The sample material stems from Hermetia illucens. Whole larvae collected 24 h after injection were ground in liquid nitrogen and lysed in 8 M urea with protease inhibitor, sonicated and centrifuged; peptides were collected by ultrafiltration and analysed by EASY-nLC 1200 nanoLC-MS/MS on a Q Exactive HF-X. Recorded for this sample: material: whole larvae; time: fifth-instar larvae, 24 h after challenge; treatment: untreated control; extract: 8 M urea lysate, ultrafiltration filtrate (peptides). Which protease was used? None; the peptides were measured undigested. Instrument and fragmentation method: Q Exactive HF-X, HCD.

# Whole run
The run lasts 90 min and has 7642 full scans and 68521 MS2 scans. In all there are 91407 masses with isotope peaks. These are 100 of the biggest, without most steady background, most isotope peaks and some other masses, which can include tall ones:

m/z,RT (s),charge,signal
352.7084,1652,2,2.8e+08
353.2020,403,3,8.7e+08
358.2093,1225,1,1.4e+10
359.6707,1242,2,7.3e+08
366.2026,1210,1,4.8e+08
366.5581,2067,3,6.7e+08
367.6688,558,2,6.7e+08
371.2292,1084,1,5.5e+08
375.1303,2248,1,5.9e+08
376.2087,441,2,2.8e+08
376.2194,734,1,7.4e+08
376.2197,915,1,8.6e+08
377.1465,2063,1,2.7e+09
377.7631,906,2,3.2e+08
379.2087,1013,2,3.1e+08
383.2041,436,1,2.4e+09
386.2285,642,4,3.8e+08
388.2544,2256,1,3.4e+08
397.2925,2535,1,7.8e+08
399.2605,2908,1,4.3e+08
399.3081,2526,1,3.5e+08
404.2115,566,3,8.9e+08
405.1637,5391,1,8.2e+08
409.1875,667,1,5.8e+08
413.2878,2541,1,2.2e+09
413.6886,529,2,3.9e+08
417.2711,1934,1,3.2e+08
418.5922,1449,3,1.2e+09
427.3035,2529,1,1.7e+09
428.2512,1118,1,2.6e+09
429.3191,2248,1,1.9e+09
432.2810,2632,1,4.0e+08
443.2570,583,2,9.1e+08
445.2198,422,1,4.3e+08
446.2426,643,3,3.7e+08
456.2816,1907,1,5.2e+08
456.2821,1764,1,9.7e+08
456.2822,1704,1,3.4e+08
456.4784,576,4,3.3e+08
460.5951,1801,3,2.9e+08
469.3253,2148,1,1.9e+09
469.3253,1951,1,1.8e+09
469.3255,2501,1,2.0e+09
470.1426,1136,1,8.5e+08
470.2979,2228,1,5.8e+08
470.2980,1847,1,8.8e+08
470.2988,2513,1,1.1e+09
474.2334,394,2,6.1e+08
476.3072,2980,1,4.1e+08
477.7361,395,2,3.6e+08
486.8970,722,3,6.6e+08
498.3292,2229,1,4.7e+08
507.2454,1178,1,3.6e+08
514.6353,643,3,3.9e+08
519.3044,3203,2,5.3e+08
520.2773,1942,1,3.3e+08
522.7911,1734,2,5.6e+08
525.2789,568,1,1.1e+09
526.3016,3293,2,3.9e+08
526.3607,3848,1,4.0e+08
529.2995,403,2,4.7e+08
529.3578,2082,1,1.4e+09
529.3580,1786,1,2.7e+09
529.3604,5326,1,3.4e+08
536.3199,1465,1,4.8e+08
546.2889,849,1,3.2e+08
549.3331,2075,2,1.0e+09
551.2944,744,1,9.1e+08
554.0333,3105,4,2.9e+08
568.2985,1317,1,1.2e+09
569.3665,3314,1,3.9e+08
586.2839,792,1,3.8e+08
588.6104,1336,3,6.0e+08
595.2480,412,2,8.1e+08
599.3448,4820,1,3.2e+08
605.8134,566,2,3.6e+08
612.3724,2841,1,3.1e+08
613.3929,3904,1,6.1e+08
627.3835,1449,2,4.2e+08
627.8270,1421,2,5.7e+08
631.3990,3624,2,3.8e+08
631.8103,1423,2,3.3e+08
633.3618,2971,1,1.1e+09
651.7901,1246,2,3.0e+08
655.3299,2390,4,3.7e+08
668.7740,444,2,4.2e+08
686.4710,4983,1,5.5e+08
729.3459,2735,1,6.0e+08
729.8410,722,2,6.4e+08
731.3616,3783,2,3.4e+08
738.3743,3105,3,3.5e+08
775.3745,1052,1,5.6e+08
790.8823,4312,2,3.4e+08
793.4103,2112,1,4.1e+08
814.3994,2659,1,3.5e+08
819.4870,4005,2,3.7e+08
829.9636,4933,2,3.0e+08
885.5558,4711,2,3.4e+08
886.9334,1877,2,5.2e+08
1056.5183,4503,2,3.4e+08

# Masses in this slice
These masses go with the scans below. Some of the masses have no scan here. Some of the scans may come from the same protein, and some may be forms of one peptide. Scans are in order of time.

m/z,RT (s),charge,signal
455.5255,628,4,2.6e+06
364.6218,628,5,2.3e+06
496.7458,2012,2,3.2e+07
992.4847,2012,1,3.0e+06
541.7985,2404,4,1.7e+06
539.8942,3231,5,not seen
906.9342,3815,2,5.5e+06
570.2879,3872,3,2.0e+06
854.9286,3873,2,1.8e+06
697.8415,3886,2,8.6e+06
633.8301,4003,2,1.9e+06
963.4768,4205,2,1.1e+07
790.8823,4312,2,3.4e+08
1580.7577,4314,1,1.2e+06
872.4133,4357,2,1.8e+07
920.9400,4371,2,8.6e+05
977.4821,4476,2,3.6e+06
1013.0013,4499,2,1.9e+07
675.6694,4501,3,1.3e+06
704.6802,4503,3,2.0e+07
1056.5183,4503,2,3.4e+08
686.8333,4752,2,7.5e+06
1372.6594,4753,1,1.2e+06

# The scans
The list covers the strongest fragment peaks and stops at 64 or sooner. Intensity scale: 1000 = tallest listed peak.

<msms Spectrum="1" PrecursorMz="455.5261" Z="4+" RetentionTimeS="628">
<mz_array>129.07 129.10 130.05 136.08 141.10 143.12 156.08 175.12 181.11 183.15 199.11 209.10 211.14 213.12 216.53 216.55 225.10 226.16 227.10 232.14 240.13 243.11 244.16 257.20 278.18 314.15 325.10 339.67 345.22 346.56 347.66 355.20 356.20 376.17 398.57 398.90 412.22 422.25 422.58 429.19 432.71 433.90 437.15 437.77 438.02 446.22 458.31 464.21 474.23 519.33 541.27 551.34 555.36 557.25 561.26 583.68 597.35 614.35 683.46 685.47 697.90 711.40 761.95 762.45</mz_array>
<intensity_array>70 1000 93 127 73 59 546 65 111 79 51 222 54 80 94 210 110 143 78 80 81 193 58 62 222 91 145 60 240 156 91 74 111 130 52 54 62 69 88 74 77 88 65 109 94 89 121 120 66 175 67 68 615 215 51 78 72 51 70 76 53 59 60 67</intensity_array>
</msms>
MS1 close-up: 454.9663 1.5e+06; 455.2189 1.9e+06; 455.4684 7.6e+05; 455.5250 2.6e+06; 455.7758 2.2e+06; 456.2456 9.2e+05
Peptide call: APKKVEEPEKKPLIGR
Estimated probability: 99%
Source protein: G domain-containing protein (HERILL_LOCUS12652, A0A7R8V0T9)
Interpreted peaks: 141.10: a2, 175.12: y1, 232.14: y2, 278.18: y5^2, 345.22: y3, 346.56: y9^3, 355.20: internal PEK, 422.25: b11^3, 422.58: b11^3+i, 437.77: y15^4, 438.02: y15^4+i, 458.31: y4, 519.33: y9^2, 555.36: y5, 683.46: y6, 697.90: y12^2, 711.40: internal PKKVEE, 761.95: y13^2, 762.45: y13^2+i
Another precursor seems to contribute: HAGYQHGLTSSHNLASH [z=4] - 156.08: y1, 209.10: b2, 243.11: y2, 314.15: y3, 429.19: b4, 541.27: y5, 557.25: b5

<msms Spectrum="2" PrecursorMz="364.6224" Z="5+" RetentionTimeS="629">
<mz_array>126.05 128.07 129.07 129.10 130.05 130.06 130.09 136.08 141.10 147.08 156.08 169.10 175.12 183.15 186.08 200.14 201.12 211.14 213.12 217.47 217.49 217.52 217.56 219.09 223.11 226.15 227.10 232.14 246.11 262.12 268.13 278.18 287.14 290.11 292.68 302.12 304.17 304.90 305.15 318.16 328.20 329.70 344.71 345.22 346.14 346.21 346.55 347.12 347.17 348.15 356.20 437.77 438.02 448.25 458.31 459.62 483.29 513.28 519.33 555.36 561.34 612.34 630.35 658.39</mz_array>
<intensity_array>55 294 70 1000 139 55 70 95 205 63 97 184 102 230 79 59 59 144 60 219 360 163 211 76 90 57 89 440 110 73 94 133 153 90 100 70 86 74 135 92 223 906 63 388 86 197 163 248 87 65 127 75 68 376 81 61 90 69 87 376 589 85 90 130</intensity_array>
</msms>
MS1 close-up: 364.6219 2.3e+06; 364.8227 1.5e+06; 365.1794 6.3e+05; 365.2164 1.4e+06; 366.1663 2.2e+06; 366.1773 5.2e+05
The same neutral mass as scan 1, in a different charge state and at about the same time. Shared peaks include scan 1's y1, y2, y3, y4, y5, y5^2, y9^2 and y9^3.
Peptide call: APKKVEEPEKKPLIGR
Estimated probability: 90%
Source protein: G domain-containing protein (HERILL_LOCUS12652, A0A7R8V0T9)
Interpreted peaks: 141.10: a2, 169.10: b2, 175.12: y1, 232.14: y2, 278.18: y5^2, 328.20: y3-NH3, 345.22: y3, 346.55: y9^3, 458.31: y4, 483.29: internal PEKK, 519.33: y9^2, 555.36: y5

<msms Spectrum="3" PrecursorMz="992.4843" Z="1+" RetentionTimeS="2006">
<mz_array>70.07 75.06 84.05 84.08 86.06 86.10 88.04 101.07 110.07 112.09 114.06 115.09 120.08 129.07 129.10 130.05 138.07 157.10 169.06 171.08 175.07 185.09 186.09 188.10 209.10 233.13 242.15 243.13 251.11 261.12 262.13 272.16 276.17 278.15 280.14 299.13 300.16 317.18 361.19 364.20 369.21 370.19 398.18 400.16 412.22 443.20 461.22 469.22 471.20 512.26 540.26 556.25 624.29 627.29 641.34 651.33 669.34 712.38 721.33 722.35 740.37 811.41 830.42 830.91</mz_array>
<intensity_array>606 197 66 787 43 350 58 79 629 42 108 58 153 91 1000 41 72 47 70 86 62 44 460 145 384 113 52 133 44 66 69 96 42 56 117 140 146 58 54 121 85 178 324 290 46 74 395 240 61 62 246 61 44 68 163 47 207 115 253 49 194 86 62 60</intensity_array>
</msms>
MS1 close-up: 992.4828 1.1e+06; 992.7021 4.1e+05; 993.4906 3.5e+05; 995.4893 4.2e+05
Peptide call: SALPYHAAY
Estimated probability: 99%
Source protein: Uncharacterized protein (HERILL_LOCUS4050, A0A7R8UHV2)
Interpreted peaks: 70.07: imm. P, 86.10: imm. L/I, 110.07: imm. H, 272.16: b3, 280.14: internal HAA, 369.21: b4, 398.18: internal PYH, 443.20: y4-H2O, 461.22: y4, 469.22: internal PYHA, 540.26: internal PYHAA, 624.29: y5, 641.34: a6, 651.33: b6-H2O, 669.34: b6, 712.38: a7, 721.33: y6, 740.37: b7, 811.41: b8

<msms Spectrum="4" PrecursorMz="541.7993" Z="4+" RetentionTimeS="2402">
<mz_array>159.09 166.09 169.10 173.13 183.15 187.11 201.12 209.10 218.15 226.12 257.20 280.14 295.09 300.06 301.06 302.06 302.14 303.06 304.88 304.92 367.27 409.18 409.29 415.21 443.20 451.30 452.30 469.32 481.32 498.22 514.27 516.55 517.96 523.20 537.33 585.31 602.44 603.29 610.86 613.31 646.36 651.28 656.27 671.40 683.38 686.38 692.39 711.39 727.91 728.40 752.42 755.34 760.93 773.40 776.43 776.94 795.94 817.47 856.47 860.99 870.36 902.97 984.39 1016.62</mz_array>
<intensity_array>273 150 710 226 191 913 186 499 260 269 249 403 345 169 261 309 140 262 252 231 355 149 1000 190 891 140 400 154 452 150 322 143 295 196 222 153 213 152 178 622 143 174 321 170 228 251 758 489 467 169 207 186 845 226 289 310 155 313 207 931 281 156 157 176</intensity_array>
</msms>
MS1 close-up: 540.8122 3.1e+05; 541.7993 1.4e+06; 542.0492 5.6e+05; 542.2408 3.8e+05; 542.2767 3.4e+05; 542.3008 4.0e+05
Peptide call: HAAYVAPAYGFDLWKKKKA
Estimated probability: 99%
Source protein: Uncharacterized protein (HERILL_LOCUS4050, A0A7R8UHV2)
Interpreted peaks: 159.09: imm. W, 201.12: y2-NH3, 209.10: b2, 218.15: y2, 280.14: b3, 415.21: a4, 443.20: b4, 451.30: y7^2, 517.96: y13^3, 585.31: a6, 602.44: y5, 610.86: y10^2, 613.31: b6, 651.28: internal PAYGFD, 683.38: y11-H2O^2, 692.39: y11^2, 727.91: y12^2, 776.43: y13^2, 776.94: y13^2+i, 1016.62: y8

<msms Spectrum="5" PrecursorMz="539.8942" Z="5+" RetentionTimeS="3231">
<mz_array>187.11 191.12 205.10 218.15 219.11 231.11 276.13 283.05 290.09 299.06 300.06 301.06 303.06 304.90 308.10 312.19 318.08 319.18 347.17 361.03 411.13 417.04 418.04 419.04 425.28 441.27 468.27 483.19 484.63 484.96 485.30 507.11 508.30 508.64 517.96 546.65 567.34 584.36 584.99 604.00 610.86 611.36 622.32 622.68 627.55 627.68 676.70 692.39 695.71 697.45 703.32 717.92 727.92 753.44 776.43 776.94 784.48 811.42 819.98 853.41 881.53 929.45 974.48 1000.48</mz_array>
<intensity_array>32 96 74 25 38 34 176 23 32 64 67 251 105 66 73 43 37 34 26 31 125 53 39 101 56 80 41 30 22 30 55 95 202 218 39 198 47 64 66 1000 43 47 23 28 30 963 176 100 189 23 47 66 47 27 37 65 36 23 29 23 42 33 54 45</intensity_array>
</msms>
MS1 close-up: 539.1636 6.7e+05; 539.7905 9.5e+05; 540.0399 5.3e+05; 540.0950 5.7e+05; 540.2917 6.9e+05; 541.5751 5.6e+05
Against scan 4, this peptide measures about 531.27 Da heavier. The peaks in common include scan 4's y2, y10^2, y11^2, y12^2, y13^2 and y13^3. Moved by the same mass: scan 4's b3 to 811.42 (b8 here), b4 to 974.48 (b9 here).
Peptide call: SALPYHAAYVAPAYGFDLWKKKKA
Estimated probability: 90%
Source protein: Uncharacterized protein (HERILL_LOCUS4050, A0A7R8UHV2)
Interpreted peaks: 218.15: y2, 517.96: y13^3, 610.86: y10^2, 611.36: y10^2+i, 692.39: y11^2, 727.92: y12^2, 776.43: y13^2, 776.94: y13^2+i, 811.42: b8, 974.48: b9
Another precursor seems to contribute: AGFAGDDAPRAVFPSIVGRPR [z=4] - 276.13: b3, 347.17: b4, 485.30: y4, 584.36: y5, 697.45: y6, 784.48: y7, 881.53: y8

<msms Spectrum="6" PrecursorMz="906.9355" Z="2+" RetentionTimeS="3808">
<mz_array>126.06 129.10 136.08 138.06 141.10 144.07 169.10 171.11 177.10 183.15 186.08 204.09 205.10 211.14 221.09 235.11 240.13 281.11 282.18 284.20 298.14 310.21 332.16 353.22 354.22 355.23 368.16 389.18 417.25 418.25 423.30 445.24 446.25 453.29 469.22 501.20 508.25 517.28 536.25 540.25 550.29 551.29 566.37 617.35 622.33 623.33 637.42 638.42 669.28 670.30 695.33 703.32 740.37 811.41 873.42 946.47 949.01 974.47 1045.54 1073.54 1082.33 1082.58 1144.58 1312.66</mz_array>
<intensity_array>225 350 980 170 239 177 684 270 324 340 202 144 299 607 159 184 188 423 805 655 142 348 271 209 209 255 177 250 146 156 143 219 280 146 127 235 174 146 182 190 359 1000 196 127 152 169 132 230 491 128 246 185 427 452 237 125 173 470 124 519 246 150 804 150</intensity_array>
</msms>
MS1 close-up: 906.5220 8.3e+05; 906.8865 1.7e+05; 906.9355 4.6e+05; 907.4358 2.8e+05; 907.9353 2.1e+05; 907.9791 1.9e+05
Peptide call: SALPYHAAYVAPAYGFD
Estimated probability: 90%
Source protein: Uncharacterized protein (HERILL_LOCUS4050, A0A7R8UHV2)
Interpreted peaks: 136.08: imm. Y, 240.13: internal APA, 281.11: y2, 282.18: internal ALP, 332.16: internal PAY, 368.16: internal YGF, 389.18: internal PAYG, 445.24: internal ALPY, 469.22: internal PYHA, 501.20: y4, 536.25: internal PAYGF, 540.25: internal PYHAA, 669.28: y6, 703.32: internal PYHAAY, 740.37: b7, 811.41: b8, 946.47: a9, 974.47: b9, 1045.54: a10, 1073.54: b10, 1144.58: b11, 1312.66: b13

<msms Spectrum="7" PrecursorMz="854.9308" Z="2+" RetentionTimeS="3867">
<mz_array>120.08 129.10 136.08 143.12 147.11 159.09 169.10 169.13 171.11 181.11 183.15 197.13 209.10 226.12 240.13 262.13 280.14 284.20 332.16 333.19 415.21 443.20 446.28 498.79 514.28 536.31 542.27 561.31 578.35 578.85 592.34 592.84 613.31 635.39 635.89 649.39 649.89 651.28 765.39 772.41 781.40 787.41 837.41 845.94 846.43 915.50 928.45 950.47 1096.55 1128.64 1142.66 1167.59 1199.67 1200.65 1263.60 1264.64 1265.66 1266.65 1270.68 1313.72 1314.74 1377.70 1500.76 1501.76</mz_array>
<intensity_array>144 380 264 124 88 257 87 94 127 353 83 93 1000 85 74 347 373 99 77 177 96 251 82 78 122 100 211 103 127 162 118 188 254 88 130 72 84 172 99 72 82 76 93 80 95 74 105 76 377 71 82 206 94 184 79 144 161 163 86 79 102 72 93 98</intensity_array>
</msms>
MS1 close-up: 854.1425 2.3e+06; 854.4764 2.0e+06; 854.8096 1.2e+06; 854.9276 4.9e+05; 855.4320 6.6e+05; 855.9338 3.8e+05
Against scan 4, the neutral mass is about 455.32 Da lighter. The peaks in common include that scan's b2, b3, b4 and b6. Shifted by that mass: that scan's y5 to 147.11 (y1 here), y8 to 561.31 (y4 here).
Peptide call: HAAYVAPAYGFDLWK
Estimated probability: 99%
Source protein: Uncharacterized protein (HERILL_LOCUS4050, A0A7R8UHV2)
Interpreted peaks: 120.08: imm. F, 129.10: y1-H2O, 136.08: imm. Y, 143.12: internal VA-CO, 147.11: y1, 159.09: imm. W, 169.10: internal AP, 171.11: internal VA, 181.11: a2, 209.10: b2, 240.13: internal APA, 262.13: b3-H2O, 280.14: b3, 332.16: internal PAY, 333.19: y2, 415.21: a4, 443.20: b4, 446.28: y3, 542.27: b5, 561.31: y4, 613.31: b6, 651.28: internal PAYGFD, 765.39: y6, 781.40: b8, 845.94: prec-H2O^2, 846.43: prec-NH3^2, 928.45: y7, 1096.55: y9, 1167.59: y10, 1263.60: b12, 1266.65: y11, 1500.76: y13, 1501.76: y13+i

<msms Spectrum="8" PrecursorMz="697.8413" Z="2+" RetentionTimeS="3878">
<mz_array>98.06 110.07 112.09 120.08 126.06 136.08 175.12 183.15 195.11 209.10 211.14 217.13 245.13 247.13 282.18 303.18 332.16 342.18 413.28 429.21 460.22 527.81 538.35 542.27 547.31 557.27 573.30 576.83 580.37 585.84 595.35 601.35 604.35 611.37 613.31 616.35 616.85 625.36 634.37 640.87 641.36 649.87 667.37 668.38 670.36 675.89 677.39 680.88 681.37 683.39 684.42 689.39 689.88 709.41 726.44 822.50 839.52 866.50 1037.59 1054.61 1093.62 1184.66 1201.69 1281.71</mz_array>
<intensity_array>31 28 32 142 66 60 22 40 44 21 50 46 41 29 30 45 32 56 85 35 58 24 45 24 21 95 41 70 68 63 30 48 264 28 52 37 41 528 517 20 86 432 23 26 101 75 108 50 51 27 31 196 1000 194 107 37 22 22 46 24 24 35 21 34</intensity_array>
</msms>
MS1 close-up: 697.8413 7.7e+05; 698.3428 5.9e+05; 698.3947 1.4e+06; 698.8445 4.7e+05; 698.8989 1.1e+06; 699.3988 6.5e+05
Relative to scan 7, the neutral mass is about 314.18 Da lighter. The peaks in common include scan 7's b2, b5 and b6. Moved by the same mass: that scan's y4 to 247.13 (y2 here).
Peptide call: HAAYVAPAYGFDL
Estimated probability: 90%
Source protein: Uncharacterized protein (HERILL_LOCUS4050, A0A7R8UHV2)
Interpreted peaks: 110.07: imm. H, 120.08: imm. F, 136.08: imm. Y, 209.10: b2, 247.13: y2, 542.27: b5, 613.31: b6

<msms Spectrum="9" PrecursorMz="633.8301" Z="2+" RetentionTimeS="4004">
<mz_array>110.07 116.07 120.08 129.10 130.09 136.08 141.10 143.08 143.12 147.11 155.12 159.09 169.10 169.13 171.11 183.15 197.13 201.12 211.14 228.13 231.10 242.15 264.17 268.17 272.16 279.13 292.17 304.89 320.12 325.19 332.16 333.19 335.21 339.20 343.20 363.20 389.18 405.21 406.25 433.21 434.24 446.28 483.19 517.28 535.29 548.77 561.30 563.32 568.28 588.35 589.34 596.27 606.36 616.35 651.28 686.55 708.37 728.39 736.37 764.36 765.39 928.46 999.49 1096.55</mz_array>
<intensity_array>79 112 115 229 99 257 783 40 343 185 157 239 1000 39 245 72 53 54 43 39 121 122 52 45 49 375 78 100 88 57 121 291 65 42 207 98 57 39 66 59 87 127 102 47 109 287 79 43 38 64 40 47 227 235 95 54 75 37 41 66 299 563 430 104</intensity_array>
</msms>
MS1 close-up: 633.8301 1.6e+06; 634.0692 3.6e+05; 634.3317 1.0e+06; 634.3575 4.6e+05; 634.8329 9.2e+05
Relative to scan 7, the neutral mass is about 442.20 Da lighter. Shared peaks include that scan's y1, y2, y3, y4, y6, y7 and y9. Moved by the same mass: that scan's b8 to 339.20 (b4 here).
Peptide call: VAPAYGFDLWK
Estimated probability: 99%
Source protein: Uncharacterized protein (HERILL_LOCUS4050, A0A7R8UHV2)
Interpreted peaks: 120.08: imm. F, 129.10: y1-H2O, 130.09: y1-NH3, 136.08: imm. Y, 143.12: a2, 147.11: y1, 159.09: imm. W, 171.11: b2, 268.17: b3, 320.12: internal GFD, 332.16: internal PAY, 333.19: y2, 339.20: b4, 389.18: internal PAYG, 433.21: internal GFDL, 446.28: y3, 483.19: internal YGFD, 548.77: y9^2, 561.30: y4, 651.28: internal PAYGFD, 708.37: y5, 765.39: y6, 928.46: y7, 999.49: y8, 1096.55: y9

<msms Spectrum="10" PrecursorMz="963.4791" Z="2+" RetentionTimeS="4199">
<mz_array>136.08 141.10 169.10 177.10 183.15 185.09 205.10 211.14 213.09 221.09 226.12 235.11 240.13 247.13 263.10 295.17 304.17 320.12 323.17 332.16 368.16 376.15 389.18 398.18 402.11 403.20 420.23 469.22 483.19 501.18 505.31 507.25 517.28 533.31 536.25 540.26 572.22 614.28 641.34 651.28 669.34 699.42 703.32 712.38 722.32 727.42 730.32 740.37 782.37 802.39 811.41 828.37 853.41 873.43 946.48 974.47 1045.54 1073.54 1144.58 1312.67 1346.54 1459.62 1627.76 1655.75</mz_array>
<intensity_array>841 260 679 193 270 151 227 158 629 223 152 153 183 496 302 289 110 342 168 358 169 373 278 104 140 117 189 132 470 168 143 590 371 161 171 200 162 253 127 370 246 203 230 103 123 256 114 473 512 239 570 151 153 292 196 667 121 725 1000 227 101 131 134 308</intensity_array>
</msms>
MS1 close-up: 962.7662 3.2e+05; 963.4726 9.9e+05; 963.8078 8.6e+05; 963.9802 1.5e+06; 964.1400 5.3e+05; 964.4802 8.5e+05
Relative to scan 6, this peptide measures about 113.09 Da heavier. The peaks in common include scan 6's b7, b8, b9, b10, b11 and b13. Shifted by that mass: scan 6's y4 to 614.28 (y5 here), y6 to 782.37 (y7 here).
Peptide call: SALPYHAAYVAPAYGFDL
Estimated probability: 90%
Source protein: Uncharacterized protein (HERILL_LOCUS4050, A0A7R8UHV2)
Interpreted peaks: 136.08: imm. Y, 240.13: internal APA, 247.13: y2, 320.12: internal GFD, 332.16: internal PAY, 368.16: internal YGF, 389.18: internal PAYG, 398.18: internal PYH, 403.20: internal APAY, 469.22: internal PYHA, 483.19: internal YGFD, 536.25: internal PAYGF, 540.26: internal PYHAA, 614.28: y5, 641.34: a6, 651.28: internal PAYGFD, 669.34: b6, 703.32: internal PYHAAY, 712.38: a7, 740.37: b7, 782.37: y7, 811.41: b8, 853.41: y8, 946.48: a9, 974.47: b9, 1073.54: b10, 1144.58: b11, 1312.67: b13

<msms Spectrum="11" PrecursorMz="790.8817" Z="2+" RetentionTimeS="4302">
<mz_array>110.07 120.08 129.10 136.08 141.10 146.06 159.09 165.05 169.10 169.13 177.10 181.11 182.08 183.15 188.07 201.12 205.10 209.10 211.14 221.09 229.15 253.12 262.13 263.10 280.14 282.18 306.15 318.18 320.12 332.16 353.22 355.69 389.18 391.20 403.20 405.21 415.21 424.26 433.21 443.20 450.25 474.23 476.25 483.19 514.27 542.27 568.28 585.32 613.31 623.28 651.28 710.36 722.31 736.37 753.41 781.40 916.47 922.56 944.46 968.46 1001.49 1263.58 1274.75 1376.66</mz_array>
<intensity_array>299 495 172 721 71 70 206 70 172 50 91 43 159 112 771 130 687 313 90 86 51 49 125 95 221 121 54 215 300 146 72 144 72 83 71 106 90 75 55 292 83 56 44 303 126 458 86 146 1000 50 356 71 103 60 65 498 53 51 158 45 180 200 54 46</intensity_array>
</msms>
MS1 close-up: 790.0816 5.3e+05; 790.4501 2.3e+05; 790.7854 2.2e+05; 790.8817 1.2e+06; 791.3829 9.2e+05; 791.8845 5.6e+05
Compared with scan 7, this peptide measures about 128.10 Da lighter. Recurring here: scan 7's b2, b3, b4, b5, b6, b8 and b12. Moved by the same mass: that scan's y2 to 205.10 (y1 here), y3 to 318.18 (y2 here), y4 to 433.21 (y3 here), y9 to 968.46 (y8 here).
Peptide call: HAAYVAPAYGFDLW
Estimated probability: 99%
Source protein: Uncharacterized protein (HERILL_LOCUS4050, A0A7R8UHV2)
Interpreted peaks: 110.07: imm. H, 120.08: imm. F, 136.08: imm. Y, 141.10: internal AP-CO, 159.09: imm. W, 169.10: internal AP, 181.11: a2, 205.10: y1, 209.10: b2, 221.09: internal YG, 262.13: b3-H2O, 263.10: internal FD, 280.14: b3, 306.15: internal AAY, 318.18: y2, 320.12: internal GFD, 332.16: internal PAY, 355.69: b7^2, 389.18: internal PAYG, 391.20: b8^2, 403.20: internal APAY, 405.21: internal AAYV, 415.21: a4, 433.21: y3, 443.20: b4, 483.19: internal YGFD, 542.27: b5, 585.32: a6, 613.31: b6, 623.28: b12-H2O^2, 651.28: internal PAYGFD, 710.36: b7, 781.40: b8, 944.46: b9, 968.46: y8, 1001.49: b10, 1263.58: b12, 1376.66: b13

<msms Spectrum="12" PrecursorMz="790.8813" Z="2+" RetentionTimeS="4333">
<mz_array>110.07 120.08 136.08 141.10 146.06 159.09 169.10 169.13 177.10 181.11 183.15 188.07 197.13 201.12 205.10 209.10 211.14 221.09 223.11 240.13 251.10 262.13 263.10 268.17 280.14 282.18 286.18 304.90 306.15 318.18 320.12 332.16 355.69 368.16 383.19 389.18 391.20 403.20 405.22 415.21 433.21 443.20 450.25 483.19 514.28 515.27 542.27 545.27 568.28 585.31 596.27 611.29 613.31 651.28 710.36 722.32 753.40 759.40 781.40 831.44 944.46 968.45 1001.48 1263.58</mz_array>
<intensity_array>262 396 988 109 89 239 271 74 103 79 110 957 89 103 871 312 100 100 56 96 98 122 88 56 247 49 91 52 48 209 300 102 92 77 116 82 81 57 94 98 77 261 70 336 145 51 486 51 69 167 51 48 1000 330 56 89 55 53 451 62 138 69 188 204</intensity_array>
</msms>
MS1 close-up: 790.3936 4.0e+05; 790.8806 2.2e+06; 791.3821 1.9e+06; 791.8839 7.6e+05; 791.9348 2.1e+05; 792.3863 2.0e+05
The same precursor as scan 11. Recurring here: scan 11's b8^2, b9, b10, b12, y1, y2, y3 and y8.
Peptide call: HAAYVAPAYGFDLW
Estimated probability: 99%
Source protein: Uncharacterized protein (HERILL_LOCUS4050, A0A7R8UHV2)
Interpreted peaks: 110.07: imm. H, 120.08: imm. F, 136.08: imm. Y, 141.10: internal AP-CO, 159.09: imm. W, 169.10: internal AP, 181.11: a2, 205.10: y1, 209.10: b2, 221.09: internal YG, 240.13: internal APA, 262.13: b3-H2O, 263.10: internal FD, 268.17: internal VAP, 280.14: b3, 306.15: internal AAY, 318.18: y2, 320.12: internal GFD, 332.16: internal PAY, 355.69: b7^2, 368.16: internal YGF, 389.18: internal PAYG, 391.20: b8^2, 403.20: internal APAY, 405.22: internal AAYV, 415.21: a4, 433.21: y3, 443.20: b4, 483.19: internal YGFD, 542.27: b5, 585.31: a6, 613.31: b6, 651.28: internal PAYGFD, 710.36: b7, 753.40: a8, 781.40: b8, 944.46: b9, 968.45: y8, 1001.48: b10, 1263.58: b12

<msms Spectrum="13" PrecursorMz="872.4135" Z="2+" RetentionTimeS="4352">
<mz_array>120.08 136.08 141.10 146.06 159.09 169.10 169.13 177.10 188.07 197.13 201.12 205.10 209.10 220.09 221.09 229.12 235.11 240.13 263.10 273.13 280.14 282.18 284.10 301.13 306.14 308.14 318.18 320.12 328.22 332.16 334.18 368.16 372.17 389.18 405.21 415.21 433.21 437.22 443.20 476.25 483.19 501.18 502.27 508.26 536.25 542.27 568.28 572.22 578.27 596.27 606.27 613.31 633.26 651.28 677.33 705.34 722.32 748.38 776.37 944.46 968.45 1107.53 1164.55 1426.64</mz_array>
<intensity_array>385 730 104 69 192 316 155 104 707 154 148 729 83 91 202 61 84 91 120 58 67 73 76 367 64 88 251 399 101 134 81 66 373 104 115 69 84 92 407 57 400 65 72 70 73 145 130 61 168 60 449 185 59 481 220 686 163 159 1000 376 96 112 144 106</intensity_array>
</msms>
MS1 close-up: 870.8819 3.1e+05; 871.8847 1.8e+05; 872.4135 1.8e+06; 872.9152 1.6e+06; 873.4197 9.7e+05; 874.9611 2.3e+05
Compared with scan 11, this peptide measures about 163.06 Da heavier. Shared peaks include scan 11's y1, y2, y3 and y8. Moved by the same mass: scan 11's b2 to 372.17 (b3 here), b3 to 443.20 (b4 here), b4 to 606.27 (b5 here), b5 to 705.34 (b6 here), b6 to 776.37 (b7 here).
Peptide call: YHAAYVAPAYGFDLW
Estimated probability: 99%
Source protein: Uncharacterized protein (HERILL_LOCUS4050, A0A7R8UHV2)
Interpreted peaks: 120.08: imm. F, 136.08: imm. Y, 141.10: internal AP-CO, 159.09: imm. W, 169.10: internal AP, 201.12: internal DL-CO, 205.10: y1, 209.10: internal HA, 221.09: internal YG, 229.12: internal DL, 235.11: internal AY, 240.13: internal APA, 263.10: internal FD, 273.13: a2, 280.14: internal HAA, 301.13: b2, 306.14: internal AAY, 318.18: y2, 320.12: internal GFD, 332.16: internal PAY, 334.18: internal AYV, 368.16: internal YGF, 372.17: b3, 389.18: internal PAYG, 405.21: internal AAYV, 415.21: a4, 433.21: y3, 437.22: b8^2, 443.20: b4, 483.19: internal YGFD, 536.25: internal PAYGF, 578.27: a5, 606.27: b5, 651.28: internal PAYGFD, 705.34: b6, 748.38: a7, 776.37: b7, 944.46: b9, 968.45: y8, 1107.53: b10, 1164.55: b11, 1426.64: b13

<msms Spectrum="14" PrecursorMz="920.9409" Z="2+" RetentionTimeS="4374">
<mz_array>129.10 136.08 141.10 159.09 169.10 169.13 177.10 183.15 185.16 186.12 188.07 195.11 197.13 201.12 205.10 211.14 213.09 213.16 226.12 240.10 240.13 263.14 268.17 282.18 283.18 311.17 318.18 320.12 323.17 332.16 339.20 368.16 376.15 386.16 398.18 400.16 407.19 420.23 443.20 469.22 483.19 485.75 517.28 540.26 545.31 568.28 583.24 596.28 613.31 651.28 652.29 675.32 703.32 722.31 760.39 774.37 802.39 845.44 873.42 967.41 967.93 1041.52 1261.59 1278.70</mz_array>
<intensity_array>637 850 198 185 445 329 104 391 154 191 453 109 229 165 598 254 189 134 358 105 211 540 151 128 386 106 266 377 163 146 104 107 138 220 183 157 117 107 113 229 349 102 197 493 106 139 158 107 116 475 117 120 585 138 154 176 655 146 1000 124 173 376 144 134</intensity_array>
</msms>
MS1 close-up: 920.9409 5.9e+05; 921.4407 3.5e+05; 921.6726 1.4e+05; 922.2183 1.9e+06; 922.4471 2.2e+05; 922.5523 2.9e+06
Relative to scan 13, this peptide measures about 97.05 Da heavier. Recurring here: scan 13's y1 and y2. Moved by the same mass: that scan's b2 to 398.18 (b3 here), b3 to 469.22 (b4 here), b4 to 540.26 (b5 here), b5 to 703.32 (b6 here), b6 to 802.39 (b7 here).
Peptide call: PYHAAYVAPAYGFDLW
Estimated probability: 99%
Source protein: Uncharacterized protein (HERILL_LOCUS4050, A0A7R8UHV2)
Interpreted peaks: 136.08: imm. Y, 159.09: imm. W, 205.10: y1, 240.13: internal APA, 268.17: internal VAP, 318.18: y2, 320.12: internal GFD, 332.16: internal PAY, 339.20: internal VAPA, 368.16: internal YGF, 398.18: b3, 469.22: b4, 483.19: internal YGFD, 485.75: b9^2, 540.26: b5, 651.28: internal PAYGFD, 675.32: a6, 703.32: b6, 802.39: b7, 873.42: b8, 1041.52: b10, 1261.59: b12

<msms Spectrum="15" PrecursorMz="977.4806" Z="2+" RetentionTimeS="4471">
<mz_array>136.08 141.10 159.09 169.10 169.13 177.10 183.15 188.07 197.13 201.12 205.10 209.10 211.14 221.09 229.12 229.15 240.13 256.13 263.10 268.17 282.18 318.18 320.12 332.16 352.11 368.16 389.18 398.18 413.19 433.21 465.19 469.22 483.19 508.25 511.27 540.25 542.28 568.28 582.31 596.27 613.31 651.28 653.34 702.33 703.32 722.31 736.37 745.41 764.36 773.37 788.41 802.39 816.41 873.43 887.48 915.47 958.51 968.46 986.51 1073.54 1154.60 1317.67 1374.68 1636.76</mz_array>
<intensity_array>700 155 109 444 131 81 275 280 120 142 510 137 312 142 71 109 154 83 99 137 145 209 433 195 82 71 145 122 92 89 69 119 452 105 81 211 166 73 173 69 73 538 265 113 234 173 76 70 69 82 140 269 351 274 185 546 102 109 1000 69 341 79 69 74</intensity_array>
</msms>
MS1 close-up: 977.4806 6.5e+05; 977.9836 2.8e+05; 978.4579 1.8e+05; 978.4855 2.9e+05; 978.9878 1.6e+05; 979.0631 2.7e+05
Compared with scan 14, the neutral mass is about 113.08 Da heavier. The peaks in common include scan 14's y1 and y2. Shifted by that mass: scan 14's b3 to 511.27 (b4 here), b4 to 582.31 (b5 here), b5 to 653.34 (b6 here), b6 to 816.41 (b7 here), b7 to 915.47 (b8 here).
Peptide call: LPYHAAYVAPAYGFDLW
Estimated probability: 99%
Source protein: Uncharacterized protein (HERILL_LOCUS4050, A0A7R8UHV2)
Interpreted peaks: 136.08: imm. Y, 141.10: internal AP-CO, 159.09: imm. W, 169.10: internal AP, 183.15: a2, 201.12: internal DL-CO, 205.10: y1, 209.10: internal HA, 211.14: b2, 221.09: internal YG, 229.12: internal DL, 240.13: internal APA, 263.10: internal FD, 268.17: internal VAP, 318.18: y2, 320.12: internal GFD, 332.16: internal PAY, 368.16: internal YGF, 389.18: internal PAYG, 398.18: internal PYH, 433.21: y3, 469.22: internal PYHA, 483.19: internal YGFD, 511.27: b4, 540.25: internal PYHAA, 542.28: b10^2, 582.31: b5, 651.28: internal PAYGFD, 653.34: b6, 703.32: internal PYHAAY, 788.41: a7, 816.41: b7, 887.48: a8, 915.47: b8, 958.51: a9, 968.46: y8, 986.51: b9, 1154.60: b11, 1317.67: b12, 1374.68: b13, 1636.76: b15

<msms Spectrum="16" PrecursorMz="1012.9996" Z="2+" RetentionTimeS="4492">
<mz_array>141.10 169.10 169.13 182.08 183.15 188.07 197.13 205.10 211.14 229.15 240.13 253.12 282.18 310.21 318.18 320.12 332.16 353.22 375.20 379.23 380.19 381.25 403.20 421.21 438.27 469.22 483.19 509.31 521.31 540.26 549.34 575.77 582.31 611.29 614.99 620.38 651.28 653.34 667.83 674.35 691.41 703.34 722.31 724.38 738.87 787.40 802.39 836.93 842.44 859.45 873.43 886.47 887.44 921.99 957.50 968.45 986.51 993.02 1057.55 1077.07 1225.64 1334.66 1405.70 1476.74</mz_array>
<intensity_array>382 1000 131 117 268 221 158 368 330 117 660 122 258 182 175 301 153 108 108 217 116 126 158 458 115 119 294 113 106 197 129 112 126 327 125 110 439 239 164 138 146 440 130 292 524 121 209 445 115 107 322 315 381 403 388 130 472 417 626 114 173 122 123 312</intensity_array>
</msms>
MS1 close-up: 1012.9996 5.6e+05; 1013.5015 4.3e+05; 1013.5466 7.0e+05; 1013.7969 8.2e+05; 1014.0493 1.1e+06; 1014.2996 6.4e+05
Compared with scan 15, this peptide measures about 71.04 Da heavier. Shared peaks include scan 15's y1, y2 and y8. Moved by the same mass: that scan's b2 to 282.18 (b3 here), b4 to 582.31 (b5 here), b5 to 653.34 (b6 here), b6 to 724.38 (b7 here), b7 to 887.44 (b8 here).
Peptide call: ALPYHAAYVAPAYGFDLW
Estimated probability: 98%
Source protein: Uncharacterized protein (HERILL_LOCUS4050, A0A7R8UHV2)
Interpreted peaks: 205.10: y1, 240.13: internal APA, 282.18: b3, 318.18: y2, 320.12: internal GFD, 332.16: internal PAY, 403.20: internal APAY, 469.22: internal PYHA, 483.19: internal YGFD, 540.26: internal PYHAA, 582.31: b5, 651.28: internal PAYGFD, 653.34: b6, 724.38: b7, 859.45: a8, 887.44: b8, 968.45: y8, 986.51: b9, 1057.55: b10, 1225.64: b12

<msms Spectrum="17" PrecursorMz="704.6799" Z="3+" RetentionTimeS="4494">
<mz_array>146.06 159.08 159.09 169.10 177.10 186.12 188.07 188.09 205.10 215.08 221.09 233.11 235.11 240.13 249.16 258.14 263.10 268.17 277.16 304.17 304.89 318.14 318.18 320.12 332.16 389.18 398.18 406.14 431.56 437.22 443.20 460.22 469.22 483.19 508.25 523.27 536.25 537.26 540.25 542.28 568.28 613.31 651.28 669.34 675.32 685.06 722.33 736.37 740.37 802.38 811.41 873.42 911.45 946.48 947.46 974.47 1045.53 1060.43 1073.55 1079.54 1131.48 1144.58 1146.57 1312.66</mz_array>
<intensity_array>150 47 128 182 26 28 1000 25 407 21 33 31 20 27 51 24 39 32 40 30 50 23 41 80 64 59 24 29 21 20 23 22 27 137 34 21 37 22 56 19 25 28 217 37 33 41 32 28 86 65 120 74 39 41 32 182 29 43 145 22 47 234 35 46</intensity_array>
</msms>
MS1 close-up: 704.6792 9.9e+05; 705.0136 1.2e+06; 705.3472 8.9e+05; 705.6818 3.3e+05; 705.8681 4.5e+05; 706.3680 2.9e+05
Against scan 16, this peptide measures about 87.03 Da heavier. The peaks in common include that scan's y1 and y2. Shifted by that mass: scan 16's b5 to 669.34 (b6 here), b6 to 740.37 (b7 here), b7 to 811.41 (b8 here), b8 to 974.47 (b9 here), b9 to 1073.55 (b10 here).
Peptide call: SALPYHAAYVAPAYGFDLW
Estimated probability: 99%
Source protein: Uncharacterized protein (HERILL_LOCUS4050, A0A7R8UHV2)
Interpreted peaks: 159.08: b2, 159.09: imm. W, 205.10: y1, 240.13: internal APA, 268.17: internal VAP, 318.18: y2, 320.12: internal GFD, 332.16: internal PAY, 389.18: internal PAYG, 398.18: internal PYH, 443.20: internal YHAA, 469.22: internal PYHA, 483.19: internal YGFD, 536.25: internal PAYGF, 540.25: internal PYHAA, 651.28: internal PAYGFD, 669.34: b6, 740.37: b7, 811.41: b8, 946.48: a9, 974.47: b9, 1073.55: b10, 1144.58: b11, 1312.66: b13

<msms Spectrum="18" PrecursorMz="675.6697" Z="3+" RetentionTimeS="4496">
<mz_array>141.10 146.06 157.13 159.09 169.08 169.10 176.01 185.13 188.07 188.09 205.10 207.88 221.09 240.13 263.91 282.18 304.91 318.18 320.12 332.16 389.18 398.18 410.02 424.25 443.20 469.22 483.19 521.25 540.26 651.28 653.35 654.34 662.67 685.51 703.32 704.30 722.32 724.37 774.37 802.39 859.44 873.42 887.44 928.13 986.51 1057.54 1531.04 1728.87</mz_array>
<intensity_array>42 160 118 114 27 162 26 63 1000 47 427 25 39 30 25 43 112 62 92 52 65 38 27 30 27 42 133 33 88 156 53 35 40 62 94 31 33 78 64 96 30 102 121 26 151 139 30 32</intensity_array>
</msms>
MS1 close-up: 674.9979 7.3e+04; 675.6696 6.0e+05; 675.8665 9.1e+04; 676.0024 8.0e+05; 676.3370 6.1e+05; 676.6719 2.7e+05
The same neutral mass as scan 16, in a different charge state and at about the same time. The peaks in common include scan 16's b3, b6, b7, b8, b9, b10, y1 and y2.
Peptide call: ALPYHAAYVAPAYGFDLW
Estimated probability: 99%
Source protein: Uncharacterized protein (HERILL_LOCUS4050, A0A7R8UHV2)
Interpreted peaks: 157.13: a2, 159.09: imm. W, 185.13: b2, 205.10: y1, 240.13: internal APA, 282.18: b3, 318.18: y2, 320.12: internal GFD, 332.16: internal PAY, 389.18: internal PAYG, 398.18: internal PYH, 443.20: internal YHAA, 469.22: internal PYHA, 483.19: internal YGFD, 540.26: internal PYHAA, 651.28: internal PAYGFD, 653.35: b6, 703.32: internal PYHAAY, 724.37: b7, 859.44: a8, 887.44: b8, 986.51: b9, 1057.54: b10

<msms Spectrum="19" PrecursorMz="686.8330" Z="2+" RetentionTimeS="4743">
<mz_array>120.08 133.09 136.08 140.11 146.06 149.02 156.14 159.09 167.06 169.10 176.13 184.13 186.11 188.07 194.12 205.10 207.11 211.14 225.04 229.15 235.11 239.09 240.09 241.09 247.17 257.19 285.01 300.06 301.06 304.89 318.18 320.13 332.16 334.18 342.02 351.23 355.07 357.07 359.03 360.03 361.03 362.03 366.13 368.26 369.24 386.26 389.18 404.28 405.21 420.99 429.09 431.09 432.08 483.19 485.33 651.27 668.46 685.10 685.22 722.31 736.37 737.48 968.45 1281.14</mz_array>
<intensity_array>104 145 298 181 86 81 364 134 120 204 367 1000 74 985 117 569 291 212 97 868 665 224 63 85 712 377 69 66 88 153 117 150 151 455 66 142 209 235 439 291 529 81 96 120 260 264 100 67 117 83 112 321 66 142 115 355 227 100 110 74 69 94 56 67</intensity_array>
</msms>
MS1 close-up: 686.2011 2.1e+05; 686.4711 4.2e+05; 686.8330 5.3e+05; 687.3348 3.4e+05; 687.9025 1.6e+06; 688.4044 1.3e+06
Compared with scan 12, this peptide measures about 208.10 Da lighter. Recurring here: that scan's y1, y2 and y8. Shifted by that mass: scan 12's b4 to 235.11 (b2 here), b5 to 334.18 (b3 here), b6 to 405.21 (b4 here), b9 to 736.37 (b7 here).
Peptide call: AYVAPAYGFDLW
Estimated probability: 99%
Source protein: Uncharacterized protein (HERILL_LOCUS4050, A0A7R8UHV2)
Interpreted peaks: 120.08: imm. F, 136.08: imm. Y, 159.09: imm. W, 205.10: y1, 207.11: a2, 235.11: b2, 318.18: y2, 334.18: b3, 405.21: b4, 736.37: b7, 968.45: y8

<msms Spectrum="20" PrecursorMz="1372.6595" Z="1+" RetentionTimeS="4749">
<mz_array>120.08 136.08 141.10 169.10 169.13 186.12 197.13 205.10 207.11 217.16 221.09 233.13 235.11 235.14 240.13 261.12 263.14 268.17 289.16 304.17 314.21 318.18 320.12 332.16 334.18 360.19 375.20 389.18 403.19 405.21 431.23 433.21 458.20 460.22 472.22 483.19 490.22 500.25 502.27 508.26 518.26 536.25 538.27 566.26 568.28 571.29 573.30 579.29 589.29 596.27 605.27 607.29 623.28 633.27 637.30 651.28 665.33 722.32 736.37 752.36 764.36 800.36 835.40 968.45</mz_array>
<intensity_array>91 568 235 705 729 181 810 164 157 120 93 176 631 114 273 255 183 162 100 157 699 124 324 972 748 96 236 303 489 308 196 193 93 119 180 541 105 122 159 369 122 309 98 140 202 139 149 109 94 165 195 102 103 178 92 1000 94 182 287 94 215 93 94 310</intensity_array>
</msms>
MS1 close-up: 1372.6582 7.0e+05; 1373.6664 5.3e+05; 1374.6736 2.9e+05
Same neutral mass as scan 19, in a different charge state and at about the same time. Recurring here: scan 19's b2, b3, b4, b7, y1, y2 and y8.
Peptide call: AYVAPAYGFDLW
Estimated probability: 99%
Source protein: Uncharacterized protein (HERILL_LOCUS4050, A0A7R8UHV2)
Interpreted peaks: 120.08: imm. F, 136.08: imm. Y, 205.10: y1, 207.11: a2, 235.11: b2, 240.13: internal APA, 268.17: internal VAP, 318.18: y2, 320.12: internal GFD, 332.16: internal PAY, 334.18: b3, 389.18: internal PAYG, 405.21: b4, 431.23: internal YVAP, 433.21: y3, 483.19: internal YGFD, 502.27: b5, 536.25: internal PAYGF, 573.30: b6, 637.30: y5, 651.28: internal PAYGFD, 736.37: b7, 800.36: y6, 968.45: y8

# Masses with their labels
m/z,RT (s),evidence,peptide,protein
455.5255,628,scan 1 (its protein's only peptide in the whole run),APKKVEEPEKKPLIGR,G domain-containing protein (A0A7R8V0T9) (rests on one peptide)
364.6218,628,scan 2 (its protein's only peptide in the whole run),APKKVEEPEKKPLIGR,G domain-containing protein (A0A7R8V0T9) (rests on one peptide)
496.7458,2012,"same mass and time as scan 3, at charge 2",SALPYHAAY,Uncharacterized protein (A0A7R8UHV2)
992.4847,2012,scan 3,SALPYHAAY,Uncharacterized protein (A0A7R8UHV2)
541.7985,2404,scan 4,HAAYVAPAYGFDLWKKKKA,Uncharacterized protein (A0A7R8UHV2)
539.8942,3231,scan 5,SALPYHAAYVAPAYGFDLWKKKKA,Uncharacterized protein (A0A7R8UHV2)
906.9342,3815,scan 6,SALPYHAAYVAPAYGFD,Uncharacterized protein (A0A7R8UHV2)
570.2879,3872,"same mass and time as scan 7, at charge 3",HAAYVAPAYGFDLWK,Uncharacterized protein (A0A7R8UHV2)
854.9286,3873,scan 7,HAAYVAPAYGFDLWK,Uncharacterized protein (A0A7R8UHV2)
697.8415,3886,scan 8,HAAYVAPAYGFDL,Uncharacterized protein (A0A7R8UHV2)
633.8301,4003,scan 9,VAPAYGFDLWK,Uncharacterized protein (A0A7R8UHV2)
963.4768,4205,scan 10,SALPYHAAYVAPAYGFDL,Uncharacterized protein (A0A7R8UHV2)
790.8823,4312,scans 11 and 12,HAAYVAPAYGFDLW,Uncharacterized protein (A0A7R8UHV2)
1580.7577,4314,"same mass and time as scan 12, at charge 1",HAAYVAPAYGFDLW,Uncharacterized protein (A0A7R8UHV2)
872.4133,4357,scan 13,YHAAYVAPAYGFDLW,Uncharacterized protein (A0A7R8UHV2)
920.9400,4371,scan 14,PYHAAYVAPAYGFDLW,Uncharacterized protein (A0A7R8UHV2)
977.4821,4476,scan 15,LPYHAAYVAPAYGFDLW,Uncharacterized protein (A0A7R8UHV2)
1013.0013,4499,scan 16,ALPYHAAYVAPAYGFDLW,Uncharacterized protein (A0A7R8UHV2)
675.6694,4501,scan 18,ALPYHAAYVAPAYGFDLW,Uncharacterized protein (A0A7R8UHV2)
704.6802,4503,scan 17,SALPYHAAYVAPAYGFDLW,Uncharacterized protein (A0A7R8UHV2)
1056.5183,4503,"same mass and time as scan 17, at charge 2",SALPYHAAYVAPAYGFDLW,Uncharacterized protein (A0A7R8UHV2)
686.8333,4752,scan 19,AYVAPAYGFDLW,Uncharacterized protein (A0A7R8UHV2)
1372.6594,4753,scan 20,AYVAPAYGFDLW,Uncharacterized protein (A0A7R8UHV2)

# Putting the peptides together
- Scans 3, 4, 5, 6, 7, 8, 9, 10, 11, 12, 13, 14, 15, 16, 17, 18, 19 and 20: 15 peptides of Uncharacterized protein (HERILL_LOCUS4050, A0A7R8UHV2). These scans cover residues 54-77 of its 78 residues.